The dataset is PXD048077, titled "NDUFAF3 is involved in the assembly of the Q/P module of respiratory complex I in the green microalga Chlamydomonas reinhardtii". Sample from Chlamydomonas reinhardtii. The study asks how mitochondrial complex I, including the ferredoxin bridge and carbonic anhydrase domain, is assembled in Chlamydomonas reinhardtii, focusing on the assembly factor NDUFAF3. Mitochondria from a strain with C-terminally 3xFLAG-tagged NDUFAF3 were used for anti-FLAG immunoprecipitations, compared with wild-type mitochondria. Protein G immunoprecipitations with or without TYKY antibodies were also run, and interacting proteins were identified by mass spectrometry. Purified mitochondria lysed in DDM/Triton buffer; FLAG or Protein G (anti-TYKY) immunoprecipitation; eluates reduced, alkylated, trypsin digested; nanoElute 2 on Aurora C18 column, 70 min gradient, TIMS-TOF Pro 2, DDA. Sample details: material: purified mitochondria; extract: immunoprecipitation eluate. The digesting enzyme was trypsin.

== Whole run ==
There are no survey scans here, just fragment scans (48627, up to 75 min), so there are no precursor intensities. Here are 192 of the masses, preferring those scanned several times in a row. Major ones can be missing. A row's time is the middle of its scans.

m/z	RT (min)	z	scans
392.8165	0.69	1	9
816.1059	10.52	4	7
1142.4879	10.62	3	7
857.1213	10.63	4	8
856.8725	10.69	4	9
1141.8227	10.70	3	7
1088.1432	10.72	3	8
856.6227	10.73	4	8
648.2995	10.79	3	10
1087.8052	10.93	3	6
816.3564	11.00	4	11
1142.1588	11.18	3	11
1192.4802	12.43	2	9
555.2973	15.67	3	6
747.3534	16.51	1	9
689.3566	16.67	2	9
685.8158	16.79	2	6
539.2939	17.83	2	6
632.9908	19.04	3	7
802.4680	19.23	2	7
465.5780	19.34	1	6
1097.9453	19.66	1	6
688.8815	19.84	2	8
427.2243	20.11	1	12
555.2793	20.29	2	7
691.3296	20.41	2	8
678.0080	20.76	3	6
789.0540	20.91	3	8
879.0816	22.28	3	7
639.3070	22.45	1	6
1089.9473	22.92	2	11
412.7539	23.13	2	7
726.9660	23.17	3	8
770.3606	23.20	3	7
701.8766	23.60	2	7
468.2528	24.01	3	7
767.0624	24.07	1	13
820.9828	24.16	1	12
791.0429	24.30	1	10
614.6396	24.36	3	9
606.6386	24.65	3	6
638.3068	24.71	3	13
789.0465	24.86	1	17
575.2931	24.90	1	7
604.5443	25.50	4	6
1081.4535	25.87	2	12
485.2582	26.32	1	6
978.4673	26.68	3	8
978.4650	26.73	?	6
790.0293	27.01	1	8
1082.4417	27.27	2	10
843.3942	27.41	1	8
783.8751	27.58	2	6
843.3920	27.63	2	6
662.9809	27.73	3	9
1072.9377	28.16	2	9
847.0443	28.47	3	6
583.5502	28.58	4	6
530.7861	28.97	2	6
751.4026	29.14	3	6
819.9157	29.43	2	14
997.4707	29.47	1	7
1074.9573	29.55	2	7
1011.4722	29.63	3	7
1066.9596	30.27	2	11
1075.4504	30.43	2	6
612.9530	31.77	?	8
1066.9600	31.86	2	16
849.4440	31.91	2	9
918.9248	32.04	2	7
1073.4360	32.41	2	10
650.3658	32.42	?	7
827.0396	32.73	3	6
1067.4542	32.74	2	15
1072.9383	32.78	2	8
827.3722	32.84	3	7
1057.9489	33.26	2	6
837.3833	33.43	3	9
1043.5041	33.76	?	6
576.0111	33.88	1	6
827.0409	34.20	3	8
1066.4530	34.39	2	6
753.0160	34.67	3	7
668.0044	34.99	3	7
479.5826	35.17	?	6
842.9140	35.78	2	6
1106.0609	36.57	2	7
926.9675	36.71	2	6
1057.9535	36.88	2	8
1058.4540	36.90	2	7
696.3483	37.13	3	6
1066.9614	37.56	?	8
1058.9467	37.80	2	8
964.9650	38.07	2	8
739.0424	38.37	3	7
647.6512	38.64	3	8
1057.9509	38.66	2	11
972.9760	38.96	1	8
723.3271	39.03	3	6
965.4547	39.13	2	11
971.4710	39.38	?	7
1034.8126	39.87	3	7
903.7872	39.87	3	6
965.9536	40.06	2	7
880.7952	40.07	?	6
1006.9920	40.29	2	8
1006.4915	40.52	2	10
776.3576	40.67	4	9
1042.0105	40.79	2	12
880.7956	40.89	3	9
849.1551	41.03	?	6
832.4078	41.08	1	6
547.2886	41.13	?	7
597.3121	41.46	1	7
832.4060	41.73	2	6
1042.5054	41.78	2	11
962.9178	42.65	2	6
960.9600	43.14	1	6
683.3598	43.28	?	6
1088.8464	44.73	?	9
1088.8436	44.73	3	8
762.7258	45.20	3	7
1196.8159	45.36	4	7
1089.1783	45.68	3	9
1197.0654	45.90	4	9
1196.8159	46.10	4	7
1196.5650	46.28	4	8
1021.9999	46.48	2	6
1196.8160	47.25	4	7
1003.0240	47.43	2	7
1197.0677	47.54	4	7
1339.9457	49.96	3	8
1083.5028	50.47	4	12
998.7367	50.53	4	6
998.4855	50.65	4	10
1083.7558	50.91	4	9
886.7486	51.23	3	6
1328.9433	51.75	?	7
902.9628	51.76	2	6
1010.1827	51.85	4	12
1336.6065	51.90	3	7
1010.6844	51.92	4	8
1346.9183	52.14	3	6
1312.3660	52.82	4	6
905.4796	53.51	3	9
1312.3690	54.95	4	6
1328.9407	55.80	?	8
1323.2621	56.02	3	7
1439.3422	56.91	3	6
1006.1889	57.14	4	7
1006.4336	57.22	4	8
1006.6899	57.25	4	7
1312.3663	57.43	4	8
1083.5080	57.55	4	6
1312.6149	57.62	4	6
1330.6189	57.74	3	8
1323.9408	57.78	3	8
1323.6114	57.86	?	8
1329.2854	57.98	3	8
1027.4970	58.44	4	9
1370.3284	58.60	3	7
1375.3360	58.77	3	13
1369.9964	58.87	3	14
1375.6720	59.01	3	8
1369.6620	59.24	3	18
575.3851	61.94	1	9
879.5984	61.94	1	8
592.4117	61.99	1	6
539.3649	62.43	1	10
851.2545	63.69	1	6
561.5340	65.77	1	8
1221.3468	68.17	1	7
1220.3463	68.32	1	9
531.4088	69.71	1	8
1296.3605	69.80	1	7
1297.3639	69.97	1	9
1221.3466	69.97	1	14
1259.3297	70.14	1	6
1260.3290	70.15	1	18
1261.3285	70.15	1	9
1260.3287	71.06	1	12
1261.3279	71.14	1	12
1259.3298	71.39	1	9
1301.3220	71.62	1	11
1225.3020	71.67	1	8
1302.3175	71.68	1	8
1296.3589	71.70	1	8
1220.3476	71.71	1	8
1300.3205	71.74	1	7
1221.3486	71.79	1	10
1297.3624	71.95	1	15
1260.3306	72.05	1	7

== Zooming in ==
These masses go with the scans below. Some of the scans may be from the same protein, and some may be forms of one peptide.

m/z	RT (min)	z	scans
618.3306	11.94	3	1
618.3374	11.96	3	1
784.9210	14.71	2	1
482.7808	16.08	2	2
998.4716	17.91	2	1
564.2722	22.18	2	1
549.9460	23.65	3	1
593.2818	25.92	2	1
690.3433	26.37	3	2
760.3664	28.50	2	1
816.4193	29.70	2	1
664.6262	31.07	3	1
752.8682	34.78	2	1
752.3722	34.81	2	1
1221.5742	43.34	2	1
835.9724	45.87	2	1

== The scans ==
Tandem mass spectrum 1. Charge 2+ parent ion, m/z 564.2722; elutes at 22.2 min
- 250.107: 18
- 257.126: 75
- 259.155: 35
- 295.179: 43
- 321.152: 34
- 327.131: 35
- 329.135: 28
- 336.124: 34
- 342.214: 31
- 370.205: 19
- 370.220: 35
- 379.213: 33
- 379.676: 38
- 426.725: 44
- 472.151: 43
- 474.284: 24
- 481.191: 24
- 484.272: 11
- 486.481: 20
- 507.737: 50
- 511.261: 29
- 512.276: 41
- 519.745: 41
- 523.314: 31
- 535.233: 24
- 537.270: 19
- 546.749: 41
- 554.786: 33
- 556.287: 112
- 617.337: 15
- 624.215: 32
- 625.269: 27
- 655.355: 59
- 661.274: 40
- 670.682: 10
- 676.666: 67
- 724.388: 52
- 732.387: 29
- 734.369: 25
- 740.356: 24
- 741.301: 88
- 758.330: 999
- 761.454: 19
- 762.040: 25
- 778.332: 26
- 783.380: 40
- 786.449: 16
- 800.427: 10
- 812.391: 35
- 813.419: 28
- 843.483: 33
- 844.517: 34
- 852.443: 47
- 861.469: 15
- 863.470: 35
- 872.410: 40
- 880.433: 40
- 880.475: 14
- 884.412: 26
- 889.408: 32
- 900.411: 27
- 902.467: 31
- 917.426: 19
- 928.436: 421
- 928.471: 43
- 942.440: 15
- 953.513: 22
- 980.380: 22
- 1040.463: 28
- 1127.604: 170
Annotated peaks: 661.274 is y4; 758.330 is y5 +P; 928.436 is y7 +GL; 257.126 is b3 +AQG; 370.205 is b4 +L; 321.152 is y2-NH3; 481.191 is y3-NH3; 741.301 is y5-NH3; 342.214 is a4
Hits:
1) AQGLPYC(+57.02)YR (0.95)

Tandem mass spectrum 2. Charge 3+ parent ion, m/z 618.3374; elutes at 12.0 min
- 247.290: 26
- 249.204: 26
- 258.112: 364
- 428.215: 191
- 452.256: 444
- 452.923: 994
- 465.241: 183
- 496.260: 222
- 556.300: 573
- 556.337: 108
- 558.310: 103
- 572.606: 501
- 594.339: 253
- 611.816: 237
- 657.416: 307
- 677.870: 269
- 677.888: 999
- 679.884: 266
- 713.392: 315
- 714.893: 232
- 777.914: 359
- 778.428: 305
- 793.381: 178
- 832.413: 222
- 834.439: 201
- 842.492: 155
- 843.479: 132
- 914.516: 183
Annotated peaks: 842.492 is y8; 558.310 is y11 2+ +TTA; 677.870 is y14 2+ +PAA; 713.392 is y15 2+ +A; 777.914 is y16 2+ +E; 428.215 is b4
Hits:
1) AVQEAPAATTAPAKGSQVR (0.90)

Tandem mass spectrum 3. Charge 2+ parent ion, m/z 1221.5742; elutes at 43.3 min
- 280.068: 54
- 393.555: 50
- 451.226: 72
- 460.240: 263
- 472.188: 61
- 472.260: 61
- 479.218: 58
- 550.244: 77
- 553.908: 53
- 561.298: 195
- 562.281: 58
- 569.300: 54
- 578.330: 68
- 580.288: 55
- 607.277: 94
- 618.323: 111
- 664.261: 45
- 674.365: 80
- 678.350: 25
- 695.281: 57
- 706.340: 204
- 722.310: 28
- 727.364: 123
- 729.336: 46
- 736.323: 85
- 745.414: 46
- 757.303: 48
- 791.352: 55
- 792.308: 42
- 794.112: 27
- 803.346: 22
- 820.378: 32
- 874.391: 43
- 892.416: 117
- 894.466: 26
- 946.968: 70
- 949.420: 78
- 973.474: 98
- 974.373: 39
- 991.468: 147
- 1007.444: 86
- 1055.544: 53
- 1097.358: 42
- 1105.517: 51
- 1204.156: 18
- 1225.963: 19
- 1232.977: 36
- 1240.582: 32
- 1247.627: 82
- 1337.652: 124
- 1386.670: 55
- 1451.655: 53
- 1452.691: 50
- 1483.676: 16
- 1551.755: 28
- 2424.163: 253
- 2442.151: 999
Annotated peaks: 460.240 is y4; 561.298 is y5 +T; 674.365 is y6 +L; 745.414 is y7 +A; 1240.582 is y11; 1337.652 is y12 +P; 1451.655 is y13 +N; 946.968 is y18 2+; 479.218 is b4; 550.244 is b5 +A; 607.277 is b6 +G; 706.340 is b7 +V; 892.416 is b9 +DA; 991.468 is b10 +V; 1105.517 is b11 +N; 803.346 is b8-H2O; 874.391 is b9-H2O; 973.474 is b10-H2O; 678.350 is a7; 2442.151 is precursor
Hits:
1) YTDVAGVDAVNPFTSC(+57.02)ALTPDTK (0.99)

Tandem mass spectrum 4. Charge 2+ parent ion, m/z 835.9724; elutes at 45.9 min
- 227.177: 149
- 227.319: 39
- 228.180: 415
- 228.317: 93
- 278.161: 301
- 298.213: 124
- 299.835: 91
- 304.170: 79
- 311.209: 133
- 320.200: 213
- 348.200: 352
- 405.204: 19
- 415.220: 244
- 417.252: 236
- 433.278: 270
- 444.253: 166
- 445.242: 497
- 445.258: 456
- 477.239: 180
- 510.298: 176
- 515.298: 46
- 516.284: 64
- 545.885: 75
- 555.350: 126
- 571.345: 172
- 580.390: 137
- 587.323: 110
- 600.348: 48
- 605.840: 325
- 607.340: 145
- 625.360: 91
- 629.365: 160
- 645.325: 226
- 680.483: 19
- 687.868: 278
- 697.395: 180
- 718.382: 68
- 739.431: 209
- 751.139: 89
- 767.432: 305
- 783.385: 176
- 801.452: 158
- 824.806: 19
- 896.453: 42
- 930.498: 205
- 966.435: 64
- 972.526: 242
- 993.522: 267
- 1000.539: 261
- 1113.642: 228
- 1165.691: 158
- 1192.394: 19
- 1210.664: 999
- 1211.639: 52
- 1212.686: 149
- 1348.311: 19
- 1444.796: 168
Annotated peaks: 444.253 is y4; 1000.539 is y10; 1113.642 is y11 +L; 1210.664 is y12 +P; 605.840 is y12 2+; 1444.796 is y14 +AY; 227.177 is b2 +LL; 298.213 is b3 +A; 972.526 is b9; 415.220 is int LAET; 625.360 is int PLAETL
Hits:
1) LLAYPLAETLAAPEAK (0.90)

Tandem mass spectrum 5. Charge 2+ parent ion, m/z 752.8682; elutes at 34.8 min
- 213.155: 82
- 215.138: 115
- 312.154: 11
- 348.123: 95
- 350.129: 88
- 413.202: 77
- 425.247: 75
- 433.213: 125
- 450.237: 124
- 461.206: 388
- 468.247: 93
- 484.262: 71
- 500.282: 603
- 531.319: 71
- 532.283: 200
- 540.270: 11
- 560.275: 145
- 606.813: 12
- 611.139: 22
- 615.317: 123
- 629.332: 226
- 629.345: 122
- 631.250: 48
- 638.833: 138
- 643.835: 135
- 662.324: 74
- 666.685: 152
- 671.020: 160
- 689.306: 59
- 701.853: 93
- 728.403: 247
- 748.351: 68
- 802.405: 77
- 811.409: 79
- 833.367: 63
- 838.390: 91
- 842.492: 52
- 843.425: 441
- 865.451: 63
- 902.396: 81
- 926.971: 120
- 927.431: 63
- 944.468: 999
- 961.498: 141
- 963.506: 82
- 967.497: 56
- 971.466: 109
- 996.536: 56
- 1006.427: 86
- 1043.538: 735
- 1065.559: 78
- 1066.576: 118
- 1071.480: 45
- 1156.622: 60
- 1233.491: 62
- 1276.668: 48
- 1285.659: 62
Annotated peaks: 500.282 is y4; 629.332 is y5 +E; 728.403 is y6 +V; 843.425 is y7 +D; 944.468 is y8 +T; 1043.538 is y9 +V; 1156.622 is y10 +L; 1285.659 is y11 +E; 348.123 is b3 +SME; 461.206 is b4 +L; 560.275 is b5 +V; 927.431 is y8-NH3; 433.213 is a4; 532.283 is a5
Hits:
1) SMELVTDVEPEVR picked at isotope +1 (0.99)

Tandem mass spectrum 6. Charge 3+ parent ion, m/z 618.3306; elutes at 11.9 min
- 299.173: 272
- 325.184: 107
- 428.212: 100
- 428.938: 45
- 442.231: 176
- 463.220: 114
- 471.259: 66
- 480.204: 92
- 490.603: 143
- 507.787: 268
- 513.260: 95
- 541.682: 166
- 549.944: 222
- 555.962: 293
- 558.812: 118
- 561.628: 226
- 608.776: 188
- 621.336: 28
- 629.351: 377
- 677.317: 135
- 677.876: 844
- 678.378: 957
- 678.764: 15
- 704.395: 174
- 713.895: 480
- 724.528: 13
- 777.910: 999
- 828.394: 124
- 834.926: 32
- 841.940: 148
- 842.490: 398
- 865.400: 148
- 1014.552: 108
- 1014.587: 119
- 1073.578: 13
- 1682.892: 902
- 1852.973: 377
The same precursor as scan 2 and at about the same time. Recurring here: that scan's b4, y8, y14 2+ and y16 2+.
Annotated peaks: 842.490 is y8; 1014.552 is y10 +TA; 507.787 is y10 2+; 629.351 is y13 2+ +AAT; 677.876 is y14 2+ +P; 777.910 is y16 2+ +EA; 1682.892 is y17 +Q; 841.940 is y17 2+; 561.628 is y17 3+; 299.173 is b3 +AVQ; 428.212 is b4 +E; 471.259 is y4-H2O; 704.395 is y15-H2O 2+; 442.231 is int PAATT; 678.378 is y14 2+ iso1
Hits:
1) AVQEAPAATTAPAKGSQVR (0.90)

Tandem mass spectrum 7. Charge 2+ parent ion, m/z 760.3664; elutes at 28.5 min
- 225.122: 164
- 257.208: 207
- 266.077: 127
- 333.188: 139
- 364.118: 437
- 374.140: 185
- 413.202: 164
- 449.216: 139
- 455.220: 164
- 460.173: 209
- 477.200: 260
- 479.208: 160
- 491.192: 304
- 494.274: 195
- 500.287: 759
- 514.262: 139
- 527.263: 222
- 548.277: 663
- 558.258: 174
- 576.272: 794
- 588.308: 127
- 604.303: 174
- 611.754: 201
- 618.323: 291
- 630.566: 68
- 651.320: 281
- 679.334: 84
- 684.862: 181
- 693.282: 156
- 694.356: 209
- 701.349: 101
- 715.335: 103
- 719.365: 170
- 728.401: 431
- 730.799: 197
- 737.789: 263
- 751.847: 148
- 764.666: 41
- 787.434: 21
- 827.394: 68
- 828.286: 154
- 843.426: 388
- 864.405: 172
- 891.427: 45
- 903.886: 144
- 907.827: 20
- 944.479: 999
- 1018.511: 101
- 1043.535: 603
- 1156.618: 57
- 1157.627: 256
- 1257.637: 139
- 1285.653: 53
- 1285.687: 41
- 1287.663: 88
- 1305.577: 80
Annotated peaks: 500.287 is y4; 728.401 is y6 +VE; 843.426 is y7 +D; 944.479 is y8 +T; 1043.535 is y9 +V; 1156.618 is y10 +L; 1285.653 is y11 +E; 364.118 is b3 +SM(+15.99)E; 477.200 is b4 +L; 576.272 is b5 +V; 891.427 is b8 +TDV; 413.202 is y7-H2O 2+; 558.258 is b5-H2O; 548.277 is a5; 751.847 is precursor-NH3 2+
Hits:
1) SM(+15.99)ELVTDVEPEVR (0.99)

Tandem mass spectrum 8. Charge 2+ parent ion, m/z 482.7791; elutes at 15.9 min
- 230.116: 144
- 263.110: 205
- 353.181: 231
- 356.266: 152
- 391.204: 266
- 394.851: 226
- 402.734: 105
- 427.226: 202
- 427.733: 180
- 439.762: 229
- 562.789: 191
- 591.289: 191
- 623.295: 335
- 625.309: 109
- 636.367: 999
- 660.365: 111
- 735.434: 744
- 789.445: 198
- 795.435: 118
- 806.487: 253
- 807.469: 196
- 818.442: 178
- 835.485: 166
Annotated peaks: 636.367 is y5; 735.434 is y6 +V; 806.487 is y7 +A; 230.116 is b3 +SAA; 591.289 is b6 +VFD; 818.442 is b8 +KV; 356.266 is y3-H2O; 789.445 is y7-NH3
Hits:
1) SAAVFDKVK (0.80)
2) none of these (0.20)

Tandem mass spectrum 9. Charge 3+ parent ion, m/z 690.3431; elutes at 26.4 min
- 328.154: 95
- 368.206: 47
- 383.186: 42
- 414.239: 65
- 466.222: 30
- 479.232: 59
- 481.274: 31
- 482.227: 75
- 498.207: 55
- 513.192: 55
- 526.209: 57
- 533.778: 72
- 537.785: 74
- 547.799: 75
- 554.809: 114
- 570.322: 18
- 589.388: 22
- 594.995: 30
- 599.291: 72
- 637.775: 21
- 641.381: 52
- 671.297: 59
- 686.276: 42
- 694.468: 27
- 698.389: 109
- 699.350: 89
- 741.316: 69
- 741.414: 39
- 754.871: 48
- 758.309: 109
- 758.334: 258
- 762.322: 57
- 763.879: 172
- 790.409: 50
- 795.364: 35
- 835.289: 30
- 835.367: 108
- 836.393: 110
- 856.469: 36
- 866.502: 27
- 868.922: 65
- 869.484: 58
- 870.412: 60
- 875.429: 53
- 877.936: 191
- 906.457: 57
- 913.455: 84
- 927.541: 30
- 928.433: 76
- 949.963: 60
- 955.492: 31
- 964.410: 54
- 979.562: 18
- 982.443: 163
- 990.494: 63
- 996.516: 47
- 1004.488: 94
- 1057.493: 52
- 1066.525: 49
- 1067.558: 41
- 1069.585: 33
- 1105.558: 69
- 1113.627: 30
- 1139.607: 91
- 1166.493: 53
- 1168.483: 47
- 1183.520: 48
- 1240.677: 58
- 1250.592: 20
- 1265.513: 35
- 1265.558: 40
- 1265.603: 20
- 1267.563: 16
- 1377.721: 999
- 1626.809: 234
Annotated peaks: 758.334 is y5; 928.433 is y7 +GL; 763.879 is y13 2+; 877.936 is y15 2+ +EV; 913.455 is y16 2+ +A; 754.871 is y13-H2O 2+; 868.922 is y15-H2O 2+; 990.494 is y18-H2O 2+
Hits:
1) ATAAEVEAAKAQGLPYC(+57.02)YR (0.90)

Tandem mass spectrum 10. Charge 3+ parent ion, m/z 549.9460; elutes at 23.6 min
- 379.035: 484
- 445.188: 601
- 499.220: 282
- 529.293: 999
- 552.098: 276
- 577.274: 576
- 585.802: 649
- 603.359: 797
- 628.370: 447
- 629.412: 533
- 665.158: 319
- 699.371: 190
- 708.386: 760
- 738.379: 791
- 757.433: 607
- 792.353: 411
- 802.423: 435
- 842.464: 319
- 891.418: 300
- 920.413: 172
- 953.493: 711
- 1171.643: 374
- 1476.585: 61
Against scan 7, the neutral mass is about 128.10 Da heavier. Shared peaks include scan 7's b8. Moved by the same mass: that scan's y4 to 628.370 (y5 here), y9 to 1171.643 (y10 here).
Annotated peaks: 628.370 is y5; 757.433 is y6 +E; 1171.643 is y10; 792.353 is b7; 891.418 is b8 +V; 953.493 is y8-H2O
Hits:
1) SM(+15.99)ELVTDVEPEVRK (0.90)

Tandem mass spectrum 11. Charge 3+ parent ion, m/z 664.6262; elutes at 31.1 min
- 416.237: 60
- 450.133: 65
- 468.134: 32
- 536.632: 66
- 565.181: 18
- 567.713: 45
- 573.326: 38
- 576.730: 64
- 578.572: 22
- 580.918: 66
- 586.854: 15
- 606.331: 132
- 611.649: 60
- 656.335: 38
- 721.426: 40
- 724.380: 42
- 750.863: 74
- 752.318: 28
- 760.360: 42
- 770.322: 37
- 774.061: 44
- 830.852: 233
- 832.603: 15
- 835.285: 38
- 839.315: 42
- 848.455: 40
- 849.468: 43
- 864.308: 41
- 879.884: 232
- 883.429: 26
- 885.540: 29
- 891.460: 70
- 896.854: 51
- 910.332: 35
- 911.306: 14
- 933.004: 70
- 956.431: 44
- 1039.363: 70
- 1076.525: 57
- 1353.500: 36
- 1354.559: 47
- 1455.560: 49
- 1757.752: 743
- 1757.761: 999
Annotated peaks: 606.331 is y5; 848.455 is y7 +EL; 830.852 is y13 2+; 1757.752 is y14 +P; 468.134 is int C(+57.02)FC(+57.02)
Hits:
1) AYPC(+57.02)FC(+57.02)TDEELEAMKK (0.90)

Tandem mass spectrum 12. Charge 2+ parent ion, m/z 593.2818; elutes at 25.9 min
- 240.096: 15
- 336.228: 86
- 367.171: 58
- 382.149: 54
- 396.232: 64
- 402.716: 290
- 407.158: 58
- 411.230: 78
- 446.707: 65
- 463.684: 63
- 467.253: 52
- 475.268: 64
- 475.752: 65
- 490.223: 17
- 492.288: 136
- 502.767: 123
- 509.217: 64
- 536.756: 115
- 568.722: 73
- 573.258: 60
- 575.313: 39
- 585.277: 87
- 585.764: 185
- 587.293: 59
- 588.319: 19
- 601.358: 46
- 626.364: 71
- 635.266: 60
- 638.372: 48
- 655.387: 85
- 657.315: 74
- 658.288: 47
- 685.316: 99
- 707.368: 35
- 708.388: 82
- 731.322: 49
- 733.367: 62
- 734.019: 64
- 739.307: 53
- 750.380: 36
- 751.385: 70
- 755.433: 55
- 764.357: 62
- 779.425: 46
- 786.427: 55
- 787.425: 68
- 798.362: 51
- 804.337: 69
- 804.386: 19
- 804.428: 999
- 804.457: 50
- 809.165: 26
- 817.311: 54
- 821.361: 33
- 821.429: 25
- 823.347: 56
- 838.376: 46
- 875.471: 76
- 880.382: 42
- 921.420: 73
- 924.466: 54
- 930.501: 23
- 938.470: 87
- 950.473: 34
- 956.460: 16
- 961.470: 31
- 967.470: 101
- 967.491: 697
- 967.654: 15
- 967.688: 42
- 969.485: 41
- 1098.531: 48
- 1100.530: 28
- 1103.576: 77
Annotated peaks: 492.288 is y4; 707.368 is y6 +NT; 804.428 is y7 +P; 402.716 is y7 2+; 967.491 is y8 +Y; 1098.531 is y9 +M; 382.149 is b3 +SMY; 575.313 is y5-H2O; 786.427 is y7-H2O; 950.473 is y8-NH3
Hits:
1) SMYPNTPTFK (0.99)

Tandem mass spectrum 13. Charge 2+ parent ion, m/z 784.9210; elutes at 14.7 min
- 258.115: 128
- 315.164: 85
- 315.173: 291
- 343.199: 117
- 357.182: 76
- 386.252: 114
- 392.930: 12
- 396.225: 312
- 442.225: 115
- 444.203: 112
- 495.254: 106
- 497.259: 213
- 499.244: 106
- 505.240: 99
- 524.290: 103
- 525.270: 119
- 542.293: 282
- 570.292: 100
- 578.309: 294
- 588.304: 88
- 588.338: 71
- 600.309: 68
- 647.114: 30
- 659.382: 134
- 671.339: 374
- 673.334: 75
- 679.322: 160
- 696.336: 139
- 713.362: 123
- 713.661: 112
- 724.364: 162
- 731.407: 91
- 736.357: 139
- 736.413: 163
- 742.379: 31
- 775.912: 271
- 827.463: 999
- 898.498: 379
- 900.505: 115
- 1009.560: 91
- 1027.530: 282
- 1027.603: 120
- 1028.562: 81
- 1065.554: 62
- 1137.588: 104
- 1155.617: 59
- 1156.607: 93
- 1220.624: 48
Annotated peaks: 588.338 is y6; 659.382 is y7 +A; 827.463 is y9 +PA; 898.498 is y10 +A; 1027.530 is y11 +E; 1155.617 is y12 +Q; 578.309 is y12 2+; 315.164 is b4; 542.293 is b6 +VQ; 671.339 is b7 +E; 742.379 is b8 +A; 1137.588 is y12-H2O; 396.225 is b5-H2O; 524.290 is b6-H2O; 525.270 is b6-NH3; 724.364 is b8-H2O; 775.912 is precursor-H2O 2+; 343.199 is int TAAV
Hits:
1) ATAAVQEAPAATTAPAK (0.90)

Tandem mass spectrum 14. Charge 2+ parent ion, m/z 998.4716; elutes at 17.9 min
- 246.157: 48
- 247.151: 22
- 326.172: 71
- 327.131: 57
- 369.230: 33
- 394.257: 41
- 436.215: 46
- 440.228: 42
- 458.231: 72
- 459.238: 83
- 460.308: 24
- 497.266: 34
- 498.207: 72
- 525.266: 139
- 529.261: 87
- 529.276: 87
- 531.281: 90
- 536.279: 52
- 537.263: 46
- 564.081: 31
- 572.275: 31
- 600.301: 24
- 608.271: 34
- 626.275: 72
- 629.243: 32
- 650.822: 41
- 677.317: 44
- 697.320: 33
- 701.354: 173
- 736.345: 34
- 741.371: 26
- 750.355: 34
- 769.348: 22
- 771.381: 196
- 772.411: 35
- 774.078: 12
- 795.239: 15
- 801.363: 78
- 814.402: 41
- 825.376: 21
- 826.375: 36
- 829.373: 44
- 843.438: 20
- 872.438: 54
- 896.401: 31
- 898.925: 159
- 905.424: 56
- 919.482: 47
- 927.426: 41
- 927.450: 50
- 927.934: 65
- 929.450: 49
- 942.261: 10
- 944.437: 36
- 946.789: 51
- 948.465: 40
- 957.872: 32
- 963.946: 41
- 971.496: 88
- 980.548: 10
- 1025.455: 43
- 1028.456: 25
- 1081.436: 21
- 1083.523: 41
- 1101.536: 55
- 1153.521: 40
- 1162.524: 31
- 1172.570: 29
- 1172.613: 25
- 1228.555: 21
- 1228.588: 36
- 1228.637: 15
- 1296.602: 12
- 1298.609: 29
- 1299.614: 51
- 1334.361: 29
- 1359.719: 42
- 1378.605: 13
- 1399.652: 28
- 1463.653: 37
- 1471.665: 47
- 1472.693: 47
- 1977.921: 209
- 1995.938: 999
Annotated peaks: 246.157 is y2 +AR; 458.231 is y4 +PD; 529.276 is y5 +A; 600.301 is y6 +A; 701.354 is y7 +T; 843.438 is y9 +AA; 971.496 is y10 +Q; 1228.588 is y13 +GAE; 1299.614 is y14 +A; 1471.665 is y16 +GD; 736.345 is y16 2+; 898.925 is y19 2+ +PVE; 927.426 is y20 2+ +G; 525.266 is b6; 697.320 is b8 +GD; 825.376 is b10 +AG; 896.401 is b11 +A; 1025.455 is b12 +E; 1153.521 is b13 +Q; 440.228 is y4-H2O; 1083.523 is y11-NH3; 750.355 is b9-H2O; 1378.605 is b16-H2O; 1995.938 is precursor; 326.172 is int PVE; 927.934 is y20 2+ iso1
Hits:
1) AAGPVEGDAGAEQAATAAPDAR (0.99)

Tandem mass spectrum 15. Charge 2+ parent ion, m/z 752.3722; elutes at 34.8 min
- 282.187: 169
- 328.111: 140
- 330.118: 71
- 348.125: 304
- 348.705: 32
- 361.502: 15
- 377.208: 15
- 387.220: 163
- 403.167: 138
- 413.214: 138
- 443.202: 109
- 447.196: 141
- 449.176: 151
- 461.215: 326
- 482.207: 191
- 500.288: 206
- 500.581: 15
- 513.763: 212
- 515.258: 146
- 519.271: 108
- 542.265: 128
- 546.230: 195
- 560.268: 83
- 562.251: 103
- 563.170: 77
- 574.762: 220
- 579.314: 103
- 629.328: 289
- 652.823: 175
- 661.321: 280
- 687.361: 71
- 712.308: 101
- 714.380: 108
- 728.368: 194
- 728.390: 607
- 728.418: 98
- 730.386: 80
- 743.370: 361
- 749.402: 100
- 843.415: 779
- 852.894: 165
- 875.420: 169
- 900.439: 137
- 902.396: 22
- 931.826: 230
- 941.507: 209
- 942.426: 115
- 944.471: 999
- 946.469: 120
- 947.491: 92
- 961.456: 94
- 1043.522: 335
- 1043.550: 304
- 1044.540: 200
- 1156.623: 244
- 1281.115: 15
Against scan 7, the neutral mass is about 15.99 Da lighter. Shared peaks include scan 7's y4, y6, y7, y8, y9 and y10. Moved by the same mass: that scan's b3 to 348.125, b4 to 461.215, b8 to 875.420.
Annotated peaks: 500.288 is y4; 629.328 is y5 +E; 728.390 is y6 +V; 843.415 is y7 +D; 944.471 is y8 +T; 1043.550 is y9 +V; 1156.623 is y10 +L; 348.125 is b3 +SME; 461.215 is b4 +L; 560.268 is b5 +V; 661.321 is b6 +T; 875.420 is b8 +DV; 413.214 is y7-H2O 2+; 513.763 is y9-NH3 2+; 330.118 is b3-H2O; 443.202 is b4-H2O; 542.265 is b5-H2O; 743.370 is precursor-H2O 2+
Hits:
1) SMELVTDVEPEVR (0.99)

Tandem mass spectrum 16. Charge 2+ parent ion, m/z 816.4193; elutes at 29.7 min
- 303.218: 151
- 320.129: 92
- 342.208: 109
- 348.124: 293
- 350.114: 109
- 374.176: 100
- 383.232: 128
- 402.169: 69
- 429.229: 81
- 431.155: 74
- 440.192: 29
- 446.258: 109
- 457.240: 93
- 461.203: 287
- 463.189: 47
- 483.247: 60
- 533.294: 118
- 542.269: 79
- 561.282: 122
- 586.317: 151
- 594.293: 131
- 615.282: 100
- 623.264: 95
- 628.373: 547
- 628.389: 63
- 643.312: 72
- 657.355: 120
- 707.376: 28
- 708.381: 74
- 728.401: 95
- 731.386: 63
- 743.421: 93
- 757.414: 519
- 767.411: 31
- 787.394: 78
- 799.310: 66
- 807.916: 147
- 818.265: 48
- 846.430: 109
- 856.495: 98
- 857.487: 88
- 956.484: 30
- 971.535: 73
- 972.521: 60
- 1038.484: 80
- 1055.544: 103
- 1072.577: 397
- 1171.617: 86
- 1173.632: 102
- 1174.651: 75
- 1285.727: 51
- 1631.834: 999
Against scan 15, the neutral mass is about 128.09 Da heavier. Recurring here: scan 15's b3 and b4. Moved by the same mass: scan 15's y4 to 628.373 (y5 here), y5 to 757.414 (y6 here), y6 to 856.495 (y7 here), y8 to 1072.577 (y9 here).
Annotated peaks: 303.218 is y2 +RK; 628.373 is y5 +PEV; 757.414 is y6 +E; 856.495 is y7 +V; 971.535 is y8 +D; 1072.577 is y9 +T; 1171.617 is y10 +V; 586.317 is y10 2+; 707.376 is y12 2+ +EL; 348.124 is b3 +SME; 461.203 is b4 +L; 1055.544 is y9-NH3; 542.269 is b5-H2O; 643.312 is b6-H2O; 320.129 is a3; 807.916 is precursor-NH3 2+; 1631.834 is precursor; 374.176 is int MEL; 429.229 is int LVTD
Hits:
1) SMELVTDVEPEVRK (0.99)

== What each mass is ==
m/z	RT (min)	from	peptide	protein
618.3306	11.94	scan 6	AVQEAPAATTAPAKGSQVR	glutamate--tRNA ligase (A0A2K3DII9)
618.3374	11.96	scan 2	AVQEAPAATTAPAKGSQVR	glutamate--tRNA ligase (A0A2K3DII9)
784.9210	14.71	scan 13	ATAAVQEAPAATTAPAK	glutamate--tRNA ligase (A0A2K3DII9)
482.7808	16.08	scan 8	SAAVFDKVK (uncertain)	glutamate--tRNA ligase (A0A2K3DII9), if the peptide is right
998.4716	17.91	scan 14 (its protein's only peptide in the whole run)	AAGPVEGDAGAEQAATAAPDAR	Uncharacterized protein (A0A2K3E6H4) (rests on one peptide)
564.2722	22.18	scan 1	AQGLPYC(+57.02)YR	glutamate--tRNA ligase (A0A2K3DII9)
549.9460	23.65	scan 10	SM(+15.99)ELVTDVEPEVRK	glutamate--tRNA ligase (A0A2K3DII9)
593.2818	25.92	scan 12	SMYPNTPTFK	ABC transporter domain-containing protein (A0A2K3D802)
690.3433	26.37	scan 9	ATAAEVEAAKAQGLPYC(+57.02)YR	glutamate--tRNA ligase (A0A2K3DII9)
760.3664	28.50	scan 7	SM(+15.99)ELVTDVEPEVR	glutamate--tRNA ligase (A0A2K3DII9)
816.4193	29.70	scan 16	SMELVTDVEPEVRK	glutamate--tRNA ligase (A0A2K3DII9)
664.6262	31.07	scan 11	AYPC(+57.02)FC(+57.02)TDEELEAMKK	glutamate--tRNA ligase (A0A2K3DII9)
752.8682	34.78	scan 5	SMELVTDVEPEVR picked at isotope +1	glutamate--tRNA ligase (A0A2K3DII9)
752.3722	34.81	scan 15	SMELVTDVEPEVR	glutamate--tRNA ligase (A0A2K3DII9)
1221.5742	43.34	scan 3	YTDVAGVDAVNPFTSC(+57.02)ALTPDTK	Uncharacterized protein (A0A2K3DCH9)
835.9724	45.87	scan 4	LLAYPLAETLAAPEAK	glutamate--tRNA ligase (A0A2K3DII9)

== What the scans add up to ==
- Scans 1, 2, 4, 5, 6, 7, 9, 10, 11, 13, 15 and 16: 8 peptides of glutamate--tRNA ligase (CHLRE_07g313700v5, A0A2K3DII9). These scans cover residues 39-60, 159-174, 192-210 and 421-450 of its 560 residues. Scan 8 may belong here too.